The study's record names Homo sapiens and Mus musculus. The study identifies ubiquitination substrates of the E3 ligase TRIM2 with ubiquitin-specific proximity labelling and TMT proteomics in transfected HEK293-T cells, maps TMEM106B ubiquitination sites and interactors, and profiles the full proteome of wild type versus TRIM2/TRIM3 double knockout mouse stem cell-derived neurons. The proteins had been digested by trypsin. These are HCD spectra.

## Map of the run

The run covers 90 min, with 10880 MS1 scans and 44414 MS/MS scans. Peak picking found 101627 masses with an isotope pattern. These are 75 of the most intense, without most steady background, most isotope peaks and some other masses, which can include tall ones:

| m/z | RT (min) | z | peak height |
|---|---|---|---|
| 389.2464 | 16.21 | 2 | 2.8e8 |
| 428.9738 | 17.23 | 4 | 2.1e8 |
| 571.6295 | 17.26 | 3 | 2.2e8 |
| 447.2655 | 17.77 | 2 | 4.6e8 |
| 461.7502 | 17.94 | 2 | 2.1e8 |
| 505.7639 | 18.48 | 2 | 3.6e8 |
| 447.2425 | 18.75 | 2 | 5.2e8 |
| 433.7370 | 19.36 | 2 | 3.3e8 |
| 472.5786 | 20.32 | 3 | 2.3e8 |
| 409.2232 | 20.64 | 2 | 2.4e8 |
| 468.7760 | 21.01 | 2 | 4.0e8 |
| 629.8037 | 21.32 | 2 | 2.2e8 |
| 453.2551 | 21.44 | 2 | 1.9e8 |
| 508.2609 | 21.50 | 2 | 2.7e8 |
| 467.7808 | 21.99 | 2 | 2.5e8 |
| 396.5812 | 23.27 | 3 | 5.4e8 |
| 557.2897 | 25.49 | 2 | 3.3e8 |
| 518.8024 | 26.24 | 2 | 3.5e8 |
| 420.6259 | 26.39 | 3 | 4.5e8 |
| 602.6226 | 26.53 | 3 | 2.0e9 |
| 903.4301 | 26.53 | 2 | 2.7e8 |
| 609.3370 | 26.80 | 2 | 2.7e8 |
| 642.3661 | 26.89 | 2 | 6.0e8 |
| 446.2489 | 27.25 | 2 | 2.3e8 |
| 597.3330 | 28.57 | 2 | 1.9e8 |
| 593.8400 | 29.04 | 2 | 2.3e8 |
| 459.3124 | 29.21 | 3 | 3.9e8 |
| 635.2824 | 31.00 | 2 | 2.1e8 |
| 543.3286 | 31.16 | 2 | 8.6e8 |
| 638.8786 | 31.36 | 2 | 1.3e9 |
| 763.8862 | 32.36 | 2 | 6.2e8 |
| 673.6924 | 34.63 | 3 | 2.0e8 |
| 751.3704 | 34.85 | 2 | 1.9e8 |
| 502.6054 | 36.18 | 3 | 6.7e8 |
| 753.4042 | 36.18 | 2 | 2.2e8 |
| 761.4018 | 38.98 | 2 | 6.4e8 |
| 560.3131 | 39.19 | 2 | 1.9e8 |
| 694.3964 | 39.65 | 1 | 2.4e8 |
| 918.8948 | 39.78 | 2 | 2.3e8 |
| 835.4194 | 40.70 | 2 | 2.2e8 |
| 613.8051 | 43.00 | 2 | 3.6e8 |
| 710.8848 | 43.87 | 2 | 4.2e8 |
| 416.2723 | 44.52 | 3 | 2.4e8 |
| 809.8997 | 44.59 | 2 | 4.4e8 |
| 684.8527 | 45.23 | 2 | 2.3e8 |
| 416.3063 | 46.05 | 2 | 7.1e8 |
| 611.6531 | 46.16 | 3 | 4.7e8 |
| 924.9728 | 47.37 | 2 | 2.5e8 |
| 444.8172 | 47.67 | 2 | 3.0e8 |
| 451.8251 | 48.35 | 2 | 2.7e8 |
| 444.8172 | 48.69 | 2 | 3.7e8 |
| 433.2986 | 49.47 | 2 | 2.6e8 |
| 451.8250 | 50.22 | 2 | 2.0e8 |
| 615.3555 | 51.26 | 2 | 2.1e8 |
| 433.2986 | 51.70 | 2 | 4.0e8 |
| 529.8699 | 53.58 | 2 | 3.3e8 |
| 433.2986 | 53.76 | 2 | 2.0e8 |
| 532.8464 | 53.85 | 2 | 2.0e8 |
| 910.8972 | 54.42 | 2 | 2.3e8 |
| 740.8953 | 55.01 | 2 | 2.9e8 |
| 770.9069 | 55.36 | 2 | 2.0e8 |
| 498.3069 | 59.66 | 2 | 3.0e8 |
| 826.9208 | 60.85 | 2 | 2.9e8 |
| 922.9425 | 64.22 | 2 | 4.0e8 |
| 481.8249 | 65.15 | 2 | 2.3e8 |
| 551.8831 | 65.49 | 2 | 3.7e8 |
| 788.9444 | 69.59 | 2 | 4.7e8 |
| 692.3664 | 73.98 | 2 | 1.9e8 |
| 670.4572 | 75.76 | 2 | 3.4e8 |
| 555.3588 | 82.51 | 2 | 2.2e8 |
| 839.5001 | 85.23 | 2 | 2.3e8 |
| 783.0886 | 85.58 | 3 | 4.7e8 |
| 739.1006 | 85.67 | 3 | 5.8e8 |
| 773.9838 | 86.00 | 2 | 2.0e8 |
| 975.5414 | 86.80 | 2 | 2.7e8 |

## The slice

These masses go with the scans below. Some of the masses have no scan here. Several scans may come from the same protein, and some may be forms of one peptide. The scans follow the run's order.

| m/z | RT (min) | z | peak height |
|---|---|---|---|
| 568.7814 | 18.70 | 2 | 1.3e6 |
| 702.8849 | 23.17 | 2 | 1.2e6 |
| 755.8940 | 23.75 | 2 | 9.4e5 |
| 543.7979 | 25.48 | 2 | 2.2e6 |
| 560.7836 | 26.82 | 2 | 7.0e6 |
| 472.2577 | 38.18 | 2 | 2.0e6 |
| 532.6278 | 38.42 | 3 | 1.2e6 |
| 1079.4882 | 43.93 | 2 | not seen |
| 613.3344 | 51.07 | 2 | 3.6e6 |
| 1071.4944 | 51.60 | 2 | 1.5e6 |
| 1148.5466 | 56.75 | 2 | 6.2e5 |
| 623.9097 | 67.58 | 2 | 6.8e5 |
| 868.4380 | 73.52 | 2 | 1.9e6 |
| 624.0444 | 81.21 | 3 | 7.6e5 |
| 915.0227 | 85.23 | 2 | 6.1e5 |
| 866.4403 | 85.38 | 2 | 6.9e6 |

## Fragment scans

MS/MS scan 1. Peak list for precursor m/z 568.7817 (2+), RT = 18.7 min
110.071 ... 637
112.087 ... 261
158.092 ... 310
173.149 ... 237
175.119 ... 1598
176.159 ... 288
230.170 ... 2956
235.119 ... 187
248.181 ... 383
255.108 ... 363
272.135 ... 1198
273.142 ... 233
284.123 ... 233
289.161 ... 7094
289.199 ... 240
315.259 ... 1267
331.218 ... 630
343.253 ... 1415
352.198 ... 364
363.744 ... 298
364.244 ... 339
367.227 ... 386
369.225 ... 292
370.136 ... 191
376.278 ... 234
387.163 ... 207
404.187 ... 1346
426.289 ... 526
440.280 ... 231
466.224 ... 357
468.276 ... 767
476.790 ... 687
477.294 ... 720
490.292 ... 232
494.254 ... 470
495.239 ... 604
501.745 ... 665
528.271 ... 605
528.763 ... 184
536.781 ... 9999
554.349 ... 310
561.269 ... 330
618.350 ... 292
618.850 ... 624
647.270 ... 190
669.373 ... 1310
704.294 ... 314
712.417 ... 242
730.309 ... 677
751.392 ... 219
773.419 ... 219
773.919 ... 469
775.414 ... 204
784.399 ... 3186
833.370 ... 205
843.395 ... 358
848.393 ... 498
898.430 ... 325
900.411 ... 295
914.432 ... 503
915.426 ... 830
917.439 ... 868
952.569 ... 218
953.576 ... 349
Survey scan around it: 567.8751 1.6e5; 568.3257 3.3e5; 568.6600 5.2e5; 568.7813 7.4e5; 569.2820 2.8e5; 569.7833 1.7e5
Interpreted peaks:
y1 +R: 175.119
y2 +N: 289.161
y3 +D: 404.187
y5 +QD: 647.270
b1 +(+229.16)-L: 343.253
b2 +M(+15.99): 490.292
b3 +Q: 618.350
b5 +DD: 848.393
y1-17: 158.092
y2-17: 272.135
y3-17: 387.163
y6-64: 730.309
b2-64: 426.289
b3-64: 554.349
b4-64: 669.373
b5-64: 784.399
a1: 315.259
parent-64(2+): 536.781
imm. R-17: 112.087
intact tag: 230.170
What it could be:
#1 (+229.16)-LM(+15.99)QDDNR (near certain)

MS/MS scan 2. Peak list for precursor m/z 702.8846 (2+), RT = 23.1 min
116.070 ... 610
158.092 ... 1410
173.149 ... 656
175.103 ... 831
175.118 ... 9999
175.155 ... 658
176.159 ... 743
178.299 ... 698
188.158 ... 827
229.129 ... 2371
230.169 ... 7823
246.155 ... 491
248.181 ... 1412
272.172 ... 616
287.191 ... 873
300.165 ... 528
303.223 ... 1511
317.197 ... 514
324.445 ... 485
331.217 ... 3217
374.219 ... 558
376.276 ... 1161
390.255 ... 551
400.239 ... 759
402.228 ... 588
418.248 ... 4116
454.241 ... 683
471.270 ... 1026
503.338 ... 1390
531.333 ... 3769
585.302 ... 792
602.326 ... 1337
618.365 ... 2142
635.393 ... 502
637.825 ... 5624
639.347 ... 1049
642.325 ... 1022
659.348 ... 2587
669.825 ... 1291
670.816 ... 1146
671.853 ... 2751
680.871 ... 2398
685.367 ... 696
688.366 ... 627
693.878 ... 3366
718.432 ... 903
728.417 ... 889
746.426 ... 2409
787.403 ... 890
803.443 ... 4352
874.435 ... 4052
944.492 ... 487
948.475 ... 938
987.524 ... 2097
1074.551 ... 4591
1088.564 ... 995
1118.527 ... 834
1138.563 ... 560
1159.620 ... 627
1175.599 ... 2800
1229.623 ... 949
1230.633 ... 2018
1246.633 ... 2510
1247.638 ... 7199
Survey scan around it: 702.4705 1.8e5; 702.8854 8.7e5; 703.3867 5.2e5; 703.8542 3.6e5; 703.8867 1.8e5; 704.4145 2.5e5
Interpreted peaks:
y1 +R: 175.118
y2 +A: 246.155
y3 +A: 317.197
y6 +PST: 602.326
y7 +G: 659.348
y8 +Q: 787.403
y9 +S: 874.435
y11 +SI: 1074.551
b1 +(+229.16)-T: 331.217
b2 +S: 418.248
b3 +I: 531.333
b4 +S: 618.365
b5 +Q: 746.426
b6 +G: 803.443
b8 +PS: 987.524
b9 +T: 1088.564
b10 +A: 1159.620
y1-17: 158.092
y2-17: 229.129
y3-17: 300.165
y6-17: 585.302
y7-17: 642.325
b2-18: 400.239
b5-18: 728.417
a1: 303.223
a2: 390.255
a3: 503.338
a5: 718.432
parent-18(2+): 693.878
intact tag: 230.169
What it could be:
#1 (+229.16)-TSISQGPSTAAR (near certain)

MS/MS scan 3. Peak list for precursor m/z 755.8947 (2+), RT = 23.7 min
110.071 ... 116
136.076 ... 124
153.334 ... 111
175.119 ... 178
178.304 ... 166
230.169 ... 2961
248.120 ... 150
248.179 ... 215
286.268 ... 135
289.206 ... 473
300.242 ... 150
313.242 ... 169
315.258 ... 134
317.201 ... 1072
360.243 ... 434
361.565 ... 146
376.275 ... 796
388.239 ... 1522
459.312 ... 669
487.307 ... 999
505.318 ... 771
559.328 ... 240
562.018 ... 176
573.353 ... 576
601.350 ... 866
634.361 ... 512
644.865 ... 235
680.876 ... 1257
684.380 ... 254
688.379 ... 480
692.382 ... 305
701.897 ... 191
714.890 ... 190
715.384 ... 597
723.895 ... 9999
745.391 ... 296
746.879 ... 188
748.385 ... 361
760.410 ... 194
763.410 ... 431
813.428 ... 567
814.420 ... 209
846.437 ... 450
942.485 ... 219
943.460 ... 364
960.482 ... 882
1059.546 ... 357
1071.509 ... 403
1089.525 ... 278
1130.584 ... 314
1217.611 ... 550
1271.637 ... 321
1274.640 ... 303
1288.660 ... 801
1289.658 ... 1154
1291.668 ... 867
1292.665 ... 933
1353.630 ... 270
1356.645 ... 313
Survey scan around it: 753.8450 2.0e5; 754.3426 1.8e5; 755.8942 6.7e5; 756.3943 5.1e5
Interpreted peaks:
y1 +K(+229.16): 376.275
y2 +E: 505.318
y3 +E: 634.361
y4 +E: 763.410
b1 +(+229.16)-S: 317.201
b2 +A: 388.239
b3 +V: 487.307
b4 +N: 601.350
b5 +M(+15.99): 748.385
y4-18: 745.391
y5-64: 846.437
y6-64: 960.482
y7-64: 1059.546
y8-64: 1130.584
b6-64: 813.428
b8-64: 1071.509
a1: 289.206
a2: 360.243
a3: 459.312
a4: 573.353
parent-64(2+): 723.895
intact tag: 230.169
What it could be:
#1 (+229.16)-SAVNM(+15.99)EEEK(+229.16) (near certain)

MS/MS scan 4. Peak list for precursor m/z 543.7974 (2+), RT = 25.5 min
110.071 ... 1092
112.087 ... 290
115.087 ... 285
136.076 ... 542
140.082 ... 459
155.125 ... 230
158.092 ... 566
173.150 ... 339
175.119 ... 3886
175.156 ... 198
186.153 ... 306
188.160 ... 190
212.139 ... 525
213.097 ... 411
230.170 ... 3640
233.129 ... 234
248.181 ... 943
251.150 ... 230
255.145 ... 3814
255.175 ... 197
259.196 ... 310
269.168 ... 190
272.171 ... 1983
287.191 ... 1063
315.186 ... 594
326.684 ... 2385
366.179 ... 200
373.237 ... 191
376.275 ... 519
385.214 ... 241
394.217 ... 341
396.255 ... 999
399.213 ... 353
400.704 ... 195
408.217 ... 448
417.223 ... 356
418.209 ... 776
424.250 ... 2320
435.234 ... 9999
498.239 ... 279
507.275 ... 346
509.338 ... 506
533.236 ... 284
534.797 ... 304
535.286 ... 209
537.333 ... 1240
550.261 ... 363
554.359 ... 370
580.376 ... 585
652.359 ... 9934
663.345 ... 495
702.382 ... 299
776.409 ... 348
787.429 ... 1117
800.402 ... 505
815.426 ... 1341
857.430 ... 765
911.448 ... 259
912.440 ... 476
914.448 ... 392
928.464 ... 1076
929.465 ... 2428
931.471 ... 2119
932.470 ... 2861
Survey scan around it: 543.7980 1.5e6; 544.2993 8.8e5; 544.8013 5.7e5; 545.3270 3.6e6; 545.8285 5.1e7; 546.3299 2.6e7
Interpreted peaks:
y1 +R: 175.119
y2 +P: 272.171
y3 +Y: 435.234
y4 +D: 550.261
y5 +L: 663.345
y6 +H: 800.402
y6(2+): 400.704
b1 +(+229.16)-G: 287.191
b2 +H: 424.250
b3 +L: 537.333
b4 +D: 652.359
b4(2+): 326.684
b5 +Y: 815.426
b5(2+): 408.217
y1-17: 158.092
y2-17: 255.145
y3-18: 417.223
y3-17: 418.209
y4-17: 533.236
b5-18(2+): 399.213
a1: 259.196
a2: 396.255
a3: 509.338
a5: 787.429
parent-18(2+): 534.797
parent-17(2+): 535.286
int(HL): 251.150
int(HLD): 366.179
imm. H: 110.071
imm. R-17: 112.087
imm. Y: 136.076
intact tag: 230.170
What it could be:
#1 (+229.16)-GHLDYPR (near certain)

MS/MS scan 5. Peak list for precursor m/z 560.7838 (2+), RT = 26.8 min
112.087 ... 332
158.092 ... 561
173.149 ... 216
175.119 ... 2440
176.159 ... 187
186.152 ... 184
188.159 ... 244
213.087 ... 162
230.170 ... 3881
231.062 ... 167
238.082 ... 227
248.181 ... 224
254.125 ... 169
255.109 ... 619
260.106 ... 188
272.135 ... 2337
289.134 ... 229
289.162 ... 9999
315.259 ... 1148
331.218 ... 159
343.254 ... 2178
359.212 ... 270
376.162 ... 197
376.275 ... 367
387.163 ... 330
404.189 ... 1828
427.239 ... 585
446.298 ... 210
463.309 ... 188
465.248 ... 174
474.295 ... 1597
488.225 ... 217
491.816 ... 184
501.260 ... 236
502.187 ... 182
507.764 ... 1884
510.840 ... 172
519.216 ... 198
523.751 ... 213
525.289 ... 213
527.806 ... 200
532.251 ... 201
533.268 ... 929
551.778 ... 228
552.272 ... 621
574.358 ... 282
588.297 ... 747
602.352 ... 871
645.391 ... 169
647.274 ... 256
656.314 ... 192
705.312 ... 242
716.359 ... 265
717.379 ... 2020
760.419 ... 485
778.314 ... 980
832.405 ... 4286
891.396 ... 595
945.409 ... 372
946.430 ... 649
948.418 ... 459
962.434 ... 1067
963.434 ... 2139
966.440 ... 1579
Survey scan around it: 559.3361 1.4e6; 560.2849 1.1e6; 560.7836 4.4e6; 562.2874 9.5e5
Relative to scan 1, this peptide measures about 16.00 Da lighter. Recurring here: that scan's b1, y1, y2, y3 and y5. Moved by the same mass: scan 1's b2 to 474.295, b3 to 602.352, b5 to 832.405.
Interpreted peaks:
y1 +R: 175.119
y2 +N: 289.162
y3 +D: 404.189
y4 +D: 519.216
y5 +Q: 647.274
y6 +M: 778.314
b1 +(+229.16)-L: 343.254
b2 +M: 474.295
b3 +Q: 602.352
b4 +D: 717.379
b5 +D: 832.405
y1-17: 158.092
y2-17: 272.135
y3-17: 387.163
y4-17: 502.187
a1: 315.259
a2: 446.298
a3: 574.358
parent-18(2+): 551.778
parent-17(2+): 552.272
int(DD): 231.062
int(MQ): 260.106
imm. R-17: 112.087
intact tag: 230.170
What it could be:
#1 (+229.16)-LMQDDNR (near certain)

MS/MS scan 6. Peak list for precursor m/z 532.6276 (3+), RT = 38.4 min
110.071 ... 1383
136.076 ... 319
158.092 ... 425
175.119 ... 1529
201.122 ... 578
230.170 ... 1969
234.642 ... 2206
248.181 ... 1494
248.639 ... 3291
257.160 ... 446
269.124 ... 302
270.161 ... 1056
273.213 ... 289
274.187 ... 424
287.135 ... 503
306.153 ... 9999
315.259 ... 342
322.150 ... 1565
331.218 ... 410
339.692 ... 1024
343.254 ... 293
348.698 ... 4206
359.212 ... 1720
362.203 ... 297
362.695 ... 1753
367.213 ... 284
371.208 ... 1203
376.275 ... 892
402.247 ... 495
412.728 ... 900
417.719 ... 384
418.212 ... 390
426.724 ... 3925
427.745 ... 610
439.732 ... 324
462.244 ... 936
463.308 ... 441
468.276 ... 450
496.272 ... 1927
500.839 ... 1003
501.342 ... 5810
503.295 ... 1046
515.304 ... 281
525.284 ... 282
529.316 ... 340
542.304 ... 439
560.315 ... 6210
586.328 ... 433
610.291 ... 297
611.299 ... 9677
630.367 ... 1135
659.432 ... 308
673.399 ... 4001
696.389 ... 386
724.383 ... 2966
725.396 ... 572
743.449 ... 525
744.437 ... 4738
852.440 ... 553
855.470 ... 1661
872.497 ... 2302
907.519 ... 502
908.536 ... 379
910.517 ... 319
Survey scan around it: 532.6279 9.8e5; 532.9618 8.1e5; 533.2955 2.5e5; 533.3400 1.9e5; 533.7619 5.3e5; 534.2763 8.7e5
Interpreted peaks:
y1 +R: 175.119
y2 +V: 274.187
y3 +Q: 402.247
y4 +T: 503.295
y5 +G: 560.315
y6 +L: 673.399
y7 +A: 744.437
y8 +Q: 872.497
b1 +(+229.16)-E: 359.212
b2 +H: 496.272
b2(2+): 248.639
b3 +D: 611.299
b3(2+): 306.153
b4 +I: 724.383
b4(2+): 362.695
b5 +Q: 852.440
b5(2+): 426.724
b6(2+) +A: 462.244
y1-17: 158.092
y2-17: 257.160
y5-18: 542.304
y8-17: 855.470
y8-18(2+): 427.745
b5-18(2+): 417.719
b5-17(2+): 418.212
a1: 331.218
a2: 468.276
a4: 696.389
int(GTQ-18): 269.124
int(GTQ): 287.135
imm. H: 110.071
intact tag: 230.170
What it could be:
#1 (+229.16)-EHDIQALGTQVR (near certain)

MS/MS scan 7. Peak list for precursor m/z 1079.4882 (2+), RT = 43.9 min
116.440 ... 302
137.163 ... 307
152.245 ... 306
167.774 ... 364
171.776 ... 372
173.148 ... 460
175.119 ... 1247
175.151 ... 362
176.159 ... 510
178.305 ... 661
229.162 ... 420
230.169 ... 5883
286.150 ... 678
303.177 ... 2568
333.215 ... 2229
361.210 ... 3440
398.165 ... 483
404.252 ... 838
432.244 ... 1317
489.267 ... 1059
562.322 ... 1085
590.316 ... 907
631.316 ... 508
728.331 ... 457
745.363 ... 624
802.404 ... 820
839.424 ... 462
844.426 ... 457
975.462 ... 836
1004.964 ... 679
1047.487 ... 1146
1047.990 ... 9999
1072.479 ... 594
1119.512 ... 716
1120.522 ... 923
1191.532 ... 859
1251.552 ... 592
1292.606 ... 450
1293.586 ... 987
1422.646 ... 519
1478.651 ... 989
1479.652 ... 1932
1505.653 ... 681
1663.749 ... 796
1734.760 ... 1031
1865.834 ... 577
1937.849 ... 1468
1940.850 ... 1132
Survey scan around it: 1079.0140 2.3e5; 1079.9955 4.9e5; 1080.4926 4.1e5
Interpreted peaks:
y1 +R: 175.119
y2 +Q: 303.177
y6: 631.316
y7 +N: 745.363
y8 +V: 844.426
y9 +M: 975.462
y11 +SE: 1191.532
b1 +(+229.16)-M: 361.210
b2 +A: 432.244
b3 +G: 489.267
b4 +T: 590.316
y2-17: 286.150
y7-17: 728.331
b9-64: 1119.512
a1: 333.215
a2: 404.252
a4: 562.322
parent-64(2+): 1047.487
intact tag: 230.169
b9-64 M+1: 1120.522
What it could be:
#1 (+229.16)-MAGTM(+15.99)ETSEMVNGAAEQR (near certain)

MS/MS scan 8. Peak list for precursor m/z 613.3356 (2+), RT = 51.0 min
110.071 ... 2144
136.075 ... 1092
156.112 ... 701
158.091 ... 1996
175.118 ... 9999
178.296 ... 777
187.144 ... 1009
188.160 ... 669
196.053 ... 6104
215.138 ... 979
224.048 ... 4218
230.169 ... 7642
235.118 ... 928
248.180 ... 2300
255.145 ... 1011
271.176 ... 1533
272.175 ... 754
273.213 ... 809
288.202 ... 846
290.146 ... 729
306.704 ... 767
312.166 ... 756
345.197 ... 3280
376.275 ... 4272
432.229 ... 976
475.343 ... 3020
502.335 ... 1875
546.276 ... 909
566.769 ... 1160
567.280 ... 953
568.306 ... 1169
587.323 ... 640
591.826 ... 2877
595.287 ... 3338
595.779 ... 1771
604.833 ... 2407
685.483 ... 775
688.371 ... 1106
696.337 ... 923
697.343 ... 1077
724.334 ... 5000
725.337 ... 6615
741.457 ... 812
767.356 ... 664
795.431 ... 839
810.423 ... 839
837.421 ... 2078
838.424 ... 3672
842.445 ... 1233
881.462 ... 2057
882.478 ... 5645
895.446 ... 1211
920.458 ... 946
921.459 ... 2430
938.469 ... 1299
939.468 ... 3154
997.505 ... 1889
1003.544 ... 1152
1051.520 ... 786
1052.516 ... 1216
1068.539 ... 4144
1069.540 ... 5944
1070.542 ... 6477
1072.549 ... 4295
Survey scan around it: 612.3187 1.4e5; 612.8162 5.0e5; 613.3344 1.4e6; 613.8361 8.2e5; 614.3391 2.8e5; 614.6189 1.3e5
Interpreted peaks:
y1 +R: 175.118
y2 +L: 288.202
y4 +LT: 502.335
y7 +SYE: 881.462
b1 +(+229.16)-D: 345.197
b2 +S: 432.229
b3 +Y: 595.287
b4 +E: 724.334
b5 +L: 837.421
b6 +T: 938.469
y1-17: 158.091
y2-17: 271.176
b6-18: 920.458
a4: 696.337
imm. Y: 136.075
intact tag: 230.169
What it could be:
#1 (+229.16)-DSYELTLR (near certain)

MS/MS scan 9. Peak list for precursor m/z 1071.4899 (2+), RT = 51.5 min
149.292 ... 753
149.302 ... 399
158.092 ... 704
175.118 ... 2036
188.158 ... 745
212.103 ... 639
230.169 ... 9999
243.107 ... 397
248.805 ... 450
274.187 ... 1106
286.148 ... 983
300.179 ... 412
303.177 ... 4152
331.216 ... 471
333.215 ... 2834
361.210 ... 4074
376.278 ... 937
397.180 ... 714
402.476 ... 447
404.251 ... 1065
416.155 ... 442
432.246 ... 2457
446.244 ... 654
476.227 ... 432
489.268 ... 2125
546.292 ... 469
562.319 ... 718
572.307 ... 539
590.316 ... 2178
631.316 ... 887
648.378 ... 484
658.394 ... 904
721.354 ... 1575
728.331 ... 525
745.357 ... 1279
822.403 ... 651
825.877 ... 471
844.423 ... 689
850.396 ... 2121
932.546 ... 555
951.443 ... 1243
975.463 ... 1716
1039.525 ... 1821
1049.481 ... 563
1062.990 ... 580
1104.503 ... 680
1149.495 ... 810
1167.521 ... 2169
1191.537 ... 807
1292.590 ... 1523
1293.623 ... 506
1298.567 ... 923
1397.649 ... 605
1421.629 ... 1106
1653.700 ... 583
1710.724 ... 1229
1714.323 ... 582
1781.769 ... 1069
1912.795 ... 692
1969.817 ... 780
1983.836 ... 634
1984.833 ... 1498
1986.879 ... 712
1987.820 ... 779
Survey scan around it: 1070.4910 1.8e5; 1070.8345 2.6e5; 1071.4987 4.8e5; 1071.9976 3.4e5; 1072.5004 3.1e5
Relative to scan 7, this peptide measures about 16.00 Da lighter. Recurring here: scan 7's b4, y1, y2, y6, y7, y8, y9 and y11.
Interpreted peaks:
y1 +R: 175.118
y2 +Q: 303.177
y6: 631.316
y7 +N: 745.357
y8 +V: 844.423
y9 +M: 975.463
y10 +E: 1104.503
y11 +S: 1191.537
y12 +T: 1292.590
y13 +E: 1421.629
y15 +TM: 1653.700
y16 +G: 1710.724
y17 +A: 1781.769
b1 +(+229.16)-M: 361.210
b2 +A: 432.246
b3 +G: 489.268
b4 +T: 590.316
b5 +M: 721.354
b6 +E: 850.396
b7 +T: 951.443
b9 +SE: 1167.521
b10 +M: 1298.567
y1-17: 158.092
y2-17: 286.148
y7-17: 728.331
b4-18: 572.307
b9-18: 1149.495
a1: 333.215
a2: 404.251
a4: 562.319
a6: 822.403
int(NGA): 243.107
intact tag: 230.169
What it could be:
#1 (+229.16)-MAGTMETSEMVNGAAEQR (near certain)

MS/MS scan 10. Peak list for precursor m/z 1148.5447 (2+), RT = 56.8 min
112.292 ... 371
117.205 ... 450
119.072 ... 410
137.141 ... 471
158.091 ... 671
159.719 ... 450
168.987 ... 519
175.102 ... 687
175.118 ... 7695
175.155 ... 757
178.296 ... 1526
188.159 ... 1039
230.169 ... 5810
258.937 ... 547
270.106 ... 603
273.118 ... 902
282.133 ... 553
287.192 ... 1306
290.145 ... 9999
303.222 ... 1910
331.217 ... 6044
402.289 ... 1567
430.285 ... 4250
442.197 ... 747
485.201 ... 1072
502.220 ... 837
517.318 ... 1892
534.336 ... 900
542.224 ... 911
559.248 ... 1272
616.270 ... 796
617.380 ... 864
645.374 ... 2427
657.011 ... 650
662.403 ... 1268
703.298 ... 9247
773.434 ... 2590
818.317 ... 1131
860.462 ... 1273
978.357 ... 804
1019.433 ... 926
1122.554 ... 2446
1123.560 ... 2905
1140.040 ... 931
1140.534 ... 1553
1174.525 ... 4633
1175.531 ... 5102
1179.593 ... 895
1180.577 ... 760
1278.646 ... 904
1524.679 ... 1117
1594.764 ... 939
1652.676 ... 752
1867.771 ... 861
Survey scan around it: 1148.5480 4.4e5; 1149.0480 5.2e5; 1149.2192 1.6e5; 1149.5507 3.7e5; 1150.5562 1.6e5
Interpreted peaks:
y1 +R: 175.118
y2 +D: 290.145
y4 +PD: 502.220
y5 +G: 559.248
y6 +G: 616.270
y7 +S: 703.298
y8 +D: 818.317
y12: 1174.525
b1 +(+229.16)-T: 331.217
b2 +V: 430.285
b3 +S: 517.318
b4 +Q: 645.374
b5 +Q: 773.434
b6 +S: 860.462
b8 +FD: 1122.554
b9 +G: 1179.593
b10 +V: 1278.646
y1-17: 158.091
y2-17: 273.118
y4-17: 485.201
y5-17: 542.224
a1: 303.222
a2: 402.289
a4: 617.380
parent-17(2+): 1140.040
int(GPD): 270.106
intact tag: 230.169
b8 M+1: 1123.560
parent-17(2+) M+1: 1140.534
y12 M+1: 1175.531
What it could be:
#1 (+229.16)-TVSQQSFDGVSLDSGGPDDR (near certain)

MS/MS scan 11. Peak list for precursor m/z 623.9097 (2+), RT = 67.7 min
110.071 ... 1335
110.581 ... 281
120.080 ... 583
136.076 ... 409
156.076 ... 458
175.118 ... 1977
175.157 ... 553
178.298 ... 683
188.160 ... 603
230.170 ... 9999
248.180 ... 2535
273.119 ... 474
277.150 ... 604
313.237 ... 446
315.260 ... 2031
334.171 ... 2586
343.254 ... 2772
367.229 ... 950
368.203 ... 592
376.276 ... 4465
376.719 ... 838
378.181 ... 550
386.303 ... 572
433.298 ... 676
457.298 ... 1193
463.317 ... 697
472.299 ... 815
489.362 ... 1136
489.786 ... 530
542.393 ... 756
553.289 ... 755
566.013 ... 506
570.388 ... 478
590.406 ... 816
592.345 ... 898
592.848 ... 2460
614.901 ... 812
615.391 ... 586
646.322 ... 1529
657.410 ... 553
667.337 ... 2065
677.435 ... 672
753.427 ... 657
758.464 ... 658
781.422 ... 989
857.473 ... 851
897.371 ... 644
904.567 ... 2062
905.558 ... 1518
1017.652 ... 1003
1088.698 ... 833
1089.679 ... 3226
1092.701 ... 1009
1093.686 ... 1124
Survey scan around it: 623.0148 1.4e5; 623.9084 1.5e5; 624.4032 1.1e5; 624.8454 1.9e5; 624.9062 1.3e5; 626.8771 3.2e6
Interpreted peaks:
y1 +K(+229.16): 376.276
y2 +L: 489.362
y3 +T: 590.406
y4 +S: 677.435
y6 +NL: 904.567
b1 +(+229.16)-I: 343.254
b2 +N: 457.298
b3 +L: 570.388
b4 +S: 657.410
b5 +T: 758.464
a1: 315.260
a3: 542.393
parent-18(2+): 614.901
parent-17(2+): 615.391
intact tag: 230.170
What it could be:
#1 (+229.16)-INLSTLK(+229.16) (likely)

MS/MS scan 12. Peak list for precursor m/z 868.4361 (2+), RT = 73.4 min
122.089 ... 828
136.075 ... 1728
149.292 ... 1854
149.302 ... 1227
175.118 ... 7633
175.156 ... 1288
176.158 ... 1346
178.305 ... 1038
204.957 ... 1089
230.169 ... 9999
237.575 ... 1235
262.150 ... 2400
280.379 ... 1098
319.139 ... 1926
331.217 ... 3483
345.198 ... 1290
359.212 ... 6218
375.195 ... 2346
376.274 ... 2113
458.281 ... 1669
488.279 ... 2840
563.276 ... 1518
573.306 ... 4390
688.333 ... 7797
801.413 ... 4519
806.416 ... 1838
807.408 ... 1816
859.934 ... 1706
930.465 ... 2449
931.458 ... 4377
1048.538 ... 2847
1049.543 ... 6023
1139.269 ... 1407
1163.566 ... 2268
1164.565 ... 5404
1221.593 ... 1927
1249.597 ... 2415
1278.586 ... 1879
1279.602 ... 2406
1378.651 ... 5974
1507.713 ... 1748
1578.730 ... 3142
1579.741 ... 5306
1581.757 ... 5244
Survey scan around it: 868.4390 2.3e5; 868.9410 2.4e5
Interpreted peaks:
y1 +R: 175.118
y3 +AE: 375.195
y4 +I: 488.279
y6 +QW(+3.99): 806.416
y8 +LE: 1048.538
y9 +D: 1163.566
y10 +D: 1278.586
b1 +(+229.16)-E: 359.212
b2 +V: 458.281
b3 +D: 573.306
b4 +D: 688.333
b5 +L: 801.413
b6 +E: 930.465
a1: 331.217
parent-17(2+): 859.934
int(QW(+3.99)): 319.139
intact tag: 230.169
What it could be:
#1 (+229.16)-EVDDLEQW(+3.99)IAER (very likely)

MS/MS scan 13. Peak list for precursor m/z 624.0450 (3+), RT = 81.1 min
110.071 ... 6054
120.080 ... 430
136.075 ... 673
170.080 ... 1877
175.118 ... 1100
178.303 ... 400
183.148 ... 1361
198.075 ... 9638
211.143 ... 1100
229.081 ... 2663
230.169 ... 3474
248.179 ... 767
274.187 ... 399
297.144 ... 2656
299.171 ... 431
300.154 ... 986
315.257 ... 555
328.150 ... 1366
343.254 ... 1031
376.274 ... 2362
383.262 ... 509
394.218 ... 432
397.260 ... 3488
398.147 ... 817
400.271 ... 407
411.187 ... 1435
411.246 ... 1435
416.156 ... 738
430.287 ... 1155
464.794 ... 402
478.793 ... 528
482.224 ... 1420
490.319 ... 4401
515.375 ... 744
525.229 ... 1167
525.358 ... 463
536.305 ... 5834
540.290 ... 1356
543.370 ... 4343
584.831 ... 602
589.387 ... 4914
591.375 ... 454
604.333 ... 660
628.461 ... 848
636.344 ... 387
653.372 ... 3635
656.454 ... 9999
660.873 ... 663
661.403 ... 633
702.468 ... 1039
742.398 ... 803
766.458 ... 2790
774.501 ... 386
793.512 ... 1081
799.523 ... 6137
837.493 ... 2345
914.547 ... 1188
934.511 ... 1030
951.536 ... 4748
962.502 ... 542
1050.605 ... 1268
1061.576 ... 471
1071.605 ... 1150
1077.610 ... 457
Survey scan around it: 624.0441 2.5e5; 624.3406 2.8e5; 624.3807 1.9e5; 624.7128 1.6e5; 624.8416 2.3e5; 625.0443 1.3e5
Interpreted peaks:
y1 +K(+229.16): 376.274
y2 +N: 490.319
y3 +V: 589.387
y4 +I: 702.468
y5 +P: 799.523
y6 +D: 914.547
y7 +Y: 1077.610
b1 +(+229.16)-L: 343.254
b2 +S: 430.287
b3 +L: 543.370
b4 +L: 656.454
b5 +H: 793.512
b5(2+): 397.260
b6(2+) +Y: 478.793
b7 +D: 1071.605
b7(2+): 536.305
b8(2+) +P: 584.831
b3-18: 525.358
a1: 315.257
a3: 515.375
a4: 628.461
int(PI-28): 183.148
int(PI): 211.143
int(HYD): 416.156
imm. H: 110.071
imm. Y: 136.075
intact tag: 230.169
What it could be:
#1 (+229.16)-LSLLHYDPIVNK(+229.16) (near certain)

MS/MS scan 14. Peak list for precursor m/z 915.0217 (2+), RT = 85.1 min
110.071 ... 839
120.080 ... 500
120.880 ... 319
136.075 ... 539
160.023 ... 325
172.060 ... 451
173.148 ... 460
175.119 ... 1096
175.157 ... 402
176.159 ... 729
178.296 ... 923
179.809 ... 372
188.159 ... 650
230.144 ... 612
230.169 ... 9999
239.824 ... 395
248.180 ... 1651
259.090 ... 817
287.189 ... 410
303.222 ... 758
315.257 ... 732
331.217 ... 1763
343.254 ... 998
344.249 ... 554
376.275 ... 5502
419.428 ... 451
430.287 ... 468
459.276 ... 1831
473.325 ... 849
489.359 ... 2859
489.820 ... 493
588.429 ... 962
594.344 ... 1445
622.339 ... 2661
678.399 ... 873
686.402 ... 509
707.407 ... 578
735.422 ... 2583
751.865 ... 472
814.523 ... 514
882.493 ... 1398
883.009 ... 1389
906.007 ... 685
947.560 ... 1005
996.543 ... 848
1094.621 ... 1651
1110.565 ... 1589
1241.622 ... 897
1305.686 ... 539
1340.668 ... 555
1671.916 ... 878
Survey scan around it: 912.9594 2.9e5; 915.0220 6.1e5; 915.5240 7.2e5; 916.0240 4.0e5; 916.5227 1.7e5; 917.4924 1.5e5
Interpreted peaks:
y1 +K(+229.16): 376.275
y2 +L: 489.359
y3 +V: 588.429
y6 +NNM: 947.560
y7 +F: 1094.621
b1 +(+229.16)-T: 331.217
b2 +Q: 459.276
b3 +Y: 622.339
b4 +I: 735.422
b5 +F: 882.493
b6 +N: 996.543
b7 +N: 1110.565
b8 +M: 1241.622
a1: 303.222
a3: 594.344
parent-18(2+): 906.007
imm. F: 120.080
imm. Y: 136.075
intact tag: 230.169
What it could be:
#1 (+229.16)-TQYIFNNMVLK(+229.16) (near certain)

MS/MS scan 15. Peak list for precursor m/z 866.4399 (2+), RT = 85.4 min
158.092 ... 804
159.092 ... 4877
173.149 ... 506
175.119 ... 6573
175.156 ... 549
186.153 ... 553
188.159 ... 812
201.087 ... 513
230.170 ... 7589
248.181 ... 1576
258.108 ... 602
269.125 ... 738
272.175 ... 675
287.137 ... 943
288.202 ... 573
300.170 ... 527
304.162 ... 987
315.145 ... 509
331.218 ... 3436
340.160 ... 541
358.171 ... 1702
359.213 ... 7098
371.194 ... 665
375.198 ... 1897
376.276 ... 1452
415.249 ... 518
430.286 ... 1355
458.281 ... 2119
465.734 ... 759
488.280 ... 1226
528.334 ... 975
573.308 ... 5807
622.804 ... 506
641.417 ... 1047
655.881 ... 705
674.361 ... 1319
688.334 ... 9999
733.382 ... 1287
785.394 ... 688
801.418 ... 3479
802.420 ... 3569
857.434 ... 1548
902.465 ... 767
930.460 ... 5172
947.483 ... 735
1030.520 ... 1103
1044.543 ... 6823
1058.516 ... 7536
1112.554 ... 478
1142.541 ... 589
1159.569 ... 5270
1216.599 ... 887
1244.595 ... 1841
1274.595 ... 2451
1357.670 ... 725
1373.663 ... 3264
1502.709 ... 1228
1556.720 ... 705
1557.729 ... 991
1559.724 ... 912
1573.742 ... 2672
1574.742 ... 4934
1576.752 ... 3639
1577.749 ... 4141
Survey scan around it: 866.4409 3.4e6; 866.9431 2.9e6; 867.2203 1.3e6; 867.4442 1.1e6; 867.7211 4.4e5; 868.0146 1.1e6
Compared with scan 12, this peptide measures about 3.99 Da lighter. The peaks in common include scan 12's b2, b3, b4, b5, b6, y1, y3 and y4. Moved by the same mass: that scan's y6 to 802.420, y8 to 1044.543, y9 to 1159.569, y10 to 1274.595.
Interpreted peaks:
y1 +R: 175.119
y2 +E: 304.162
y3 +A: 375.198
y4 +I: 488.280
y5 +W: 674.361
y6 +Q: 802.420
y8 +LE: 1044.543
y9 +D: 1159.569
y10 +D: 1274.595
y11 +V: 1373.663
b1 +(+229.16)-E: 359.213
b2 +V: 458.281
b3 +D: 573.308
b4 +D: 688.334
b5 +L: 801.418
b6 +E: 930.460
b7 +Q: 1058.516
b8 +W: 1244.595
b9 +I: 1357.670
y1-17: 158.092
y2-17: 287.137
y3-17: 358.171
y6-17: 785.394
y9-17: 1142.541
a1: 331.218
a2: 430.286
a6: 902.465
a7: 1030.520
a8: 1216.599
parent-18(2+): 857.434
int(AE): 201.087
int(EQ): 258.108
int(WI-28): 272.175
int(WI): 300.170
int(QW): 315.145
int(LEQ): 371.194
imm. W: 159.092
intact tag: 230.170
What it could be:
#1 (+229.16)-EVDDLEQWIAER (near certain)

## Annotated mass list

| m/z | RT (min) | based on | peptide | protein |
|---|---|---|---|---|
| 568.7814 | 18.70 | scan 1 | (+229.16)-LM(+15.99)QDDNR | Man2a1 (or a close relative) |
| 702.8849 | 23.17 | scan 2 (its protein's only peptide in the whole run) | (+229.16)-TSISQGPSTAAR | Dock6 (rests on one peptide) |
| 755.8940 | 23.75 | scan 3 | (+229.16)-SAVNM(+15.99)EEEK(+229.16) | Man2a1 |
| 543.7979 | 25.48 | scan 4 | (+229.16)-GHLDYPR | Man2a1 |
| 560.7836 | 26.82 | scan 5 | (+229.16)-LMQDDNR | Man2a1 (or a close relative) |
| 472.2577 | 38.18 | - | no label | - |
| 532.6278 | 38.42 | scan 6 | (+229.16)-EHDIQALGTQVR | Sptbn1 |
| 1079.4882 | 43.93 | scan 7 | (+229.16)-MAGTM(+15.99)ETSEMVNGAAEQR | Sptbn1 |
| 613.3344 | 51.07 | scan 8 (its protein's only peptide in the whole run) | (+229.16)-DSYELTLR | PCDH7 (rests on one peptide) |
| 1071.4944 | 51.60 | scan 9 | (+229.16)-MAGTMETSEMVNGAAEQR | Sptbn1 |
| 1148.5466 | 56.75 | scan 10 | (+229.16)-TVSQQSFDGVSLDSGGPDDR | Bltp3a |
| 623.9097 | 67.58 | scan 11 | (+229.16)-INLSTLK(+229.16) (uncertain) | Bltp3a (or a close relative), if the peptide is right |
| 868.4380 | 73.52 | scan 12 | (+229.16)-EVDDLEQW(+3.99)IAER | Sptbn1 |
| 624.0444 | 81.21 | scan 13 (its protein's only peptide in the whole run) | (+229.16)-LSLLHYDPIVNK(+229.16) | Mrpl33 (rests on one peptide) |
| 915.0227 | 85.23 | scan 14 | (+229.16)-TQYIFNNMVLK(+229.16) | Man2a1 |
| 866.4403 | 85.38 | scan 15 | (+229.16)-EVDDLEQWIAER | Sptbn1 |

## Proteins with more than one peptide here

- Scans 1, 3, 4, 5 and 14: 4 peptides of Alpha-mannosidase 2 (Man2a1, P27046). These scans cover residues 29-35, 191-201, 959-965 and 989-997 of its 1150 residues. 1 of the peptides could also come from a close relative.
- Scans 6, 7, 9, 12 and 15: 3 peptides of Spectrin beta chain, non-erythrocytic 1 (Sptbn1, Q62261). These scans cover residues 1706-1717, 1850-1861 and 2140-2157 of its 2363 residues.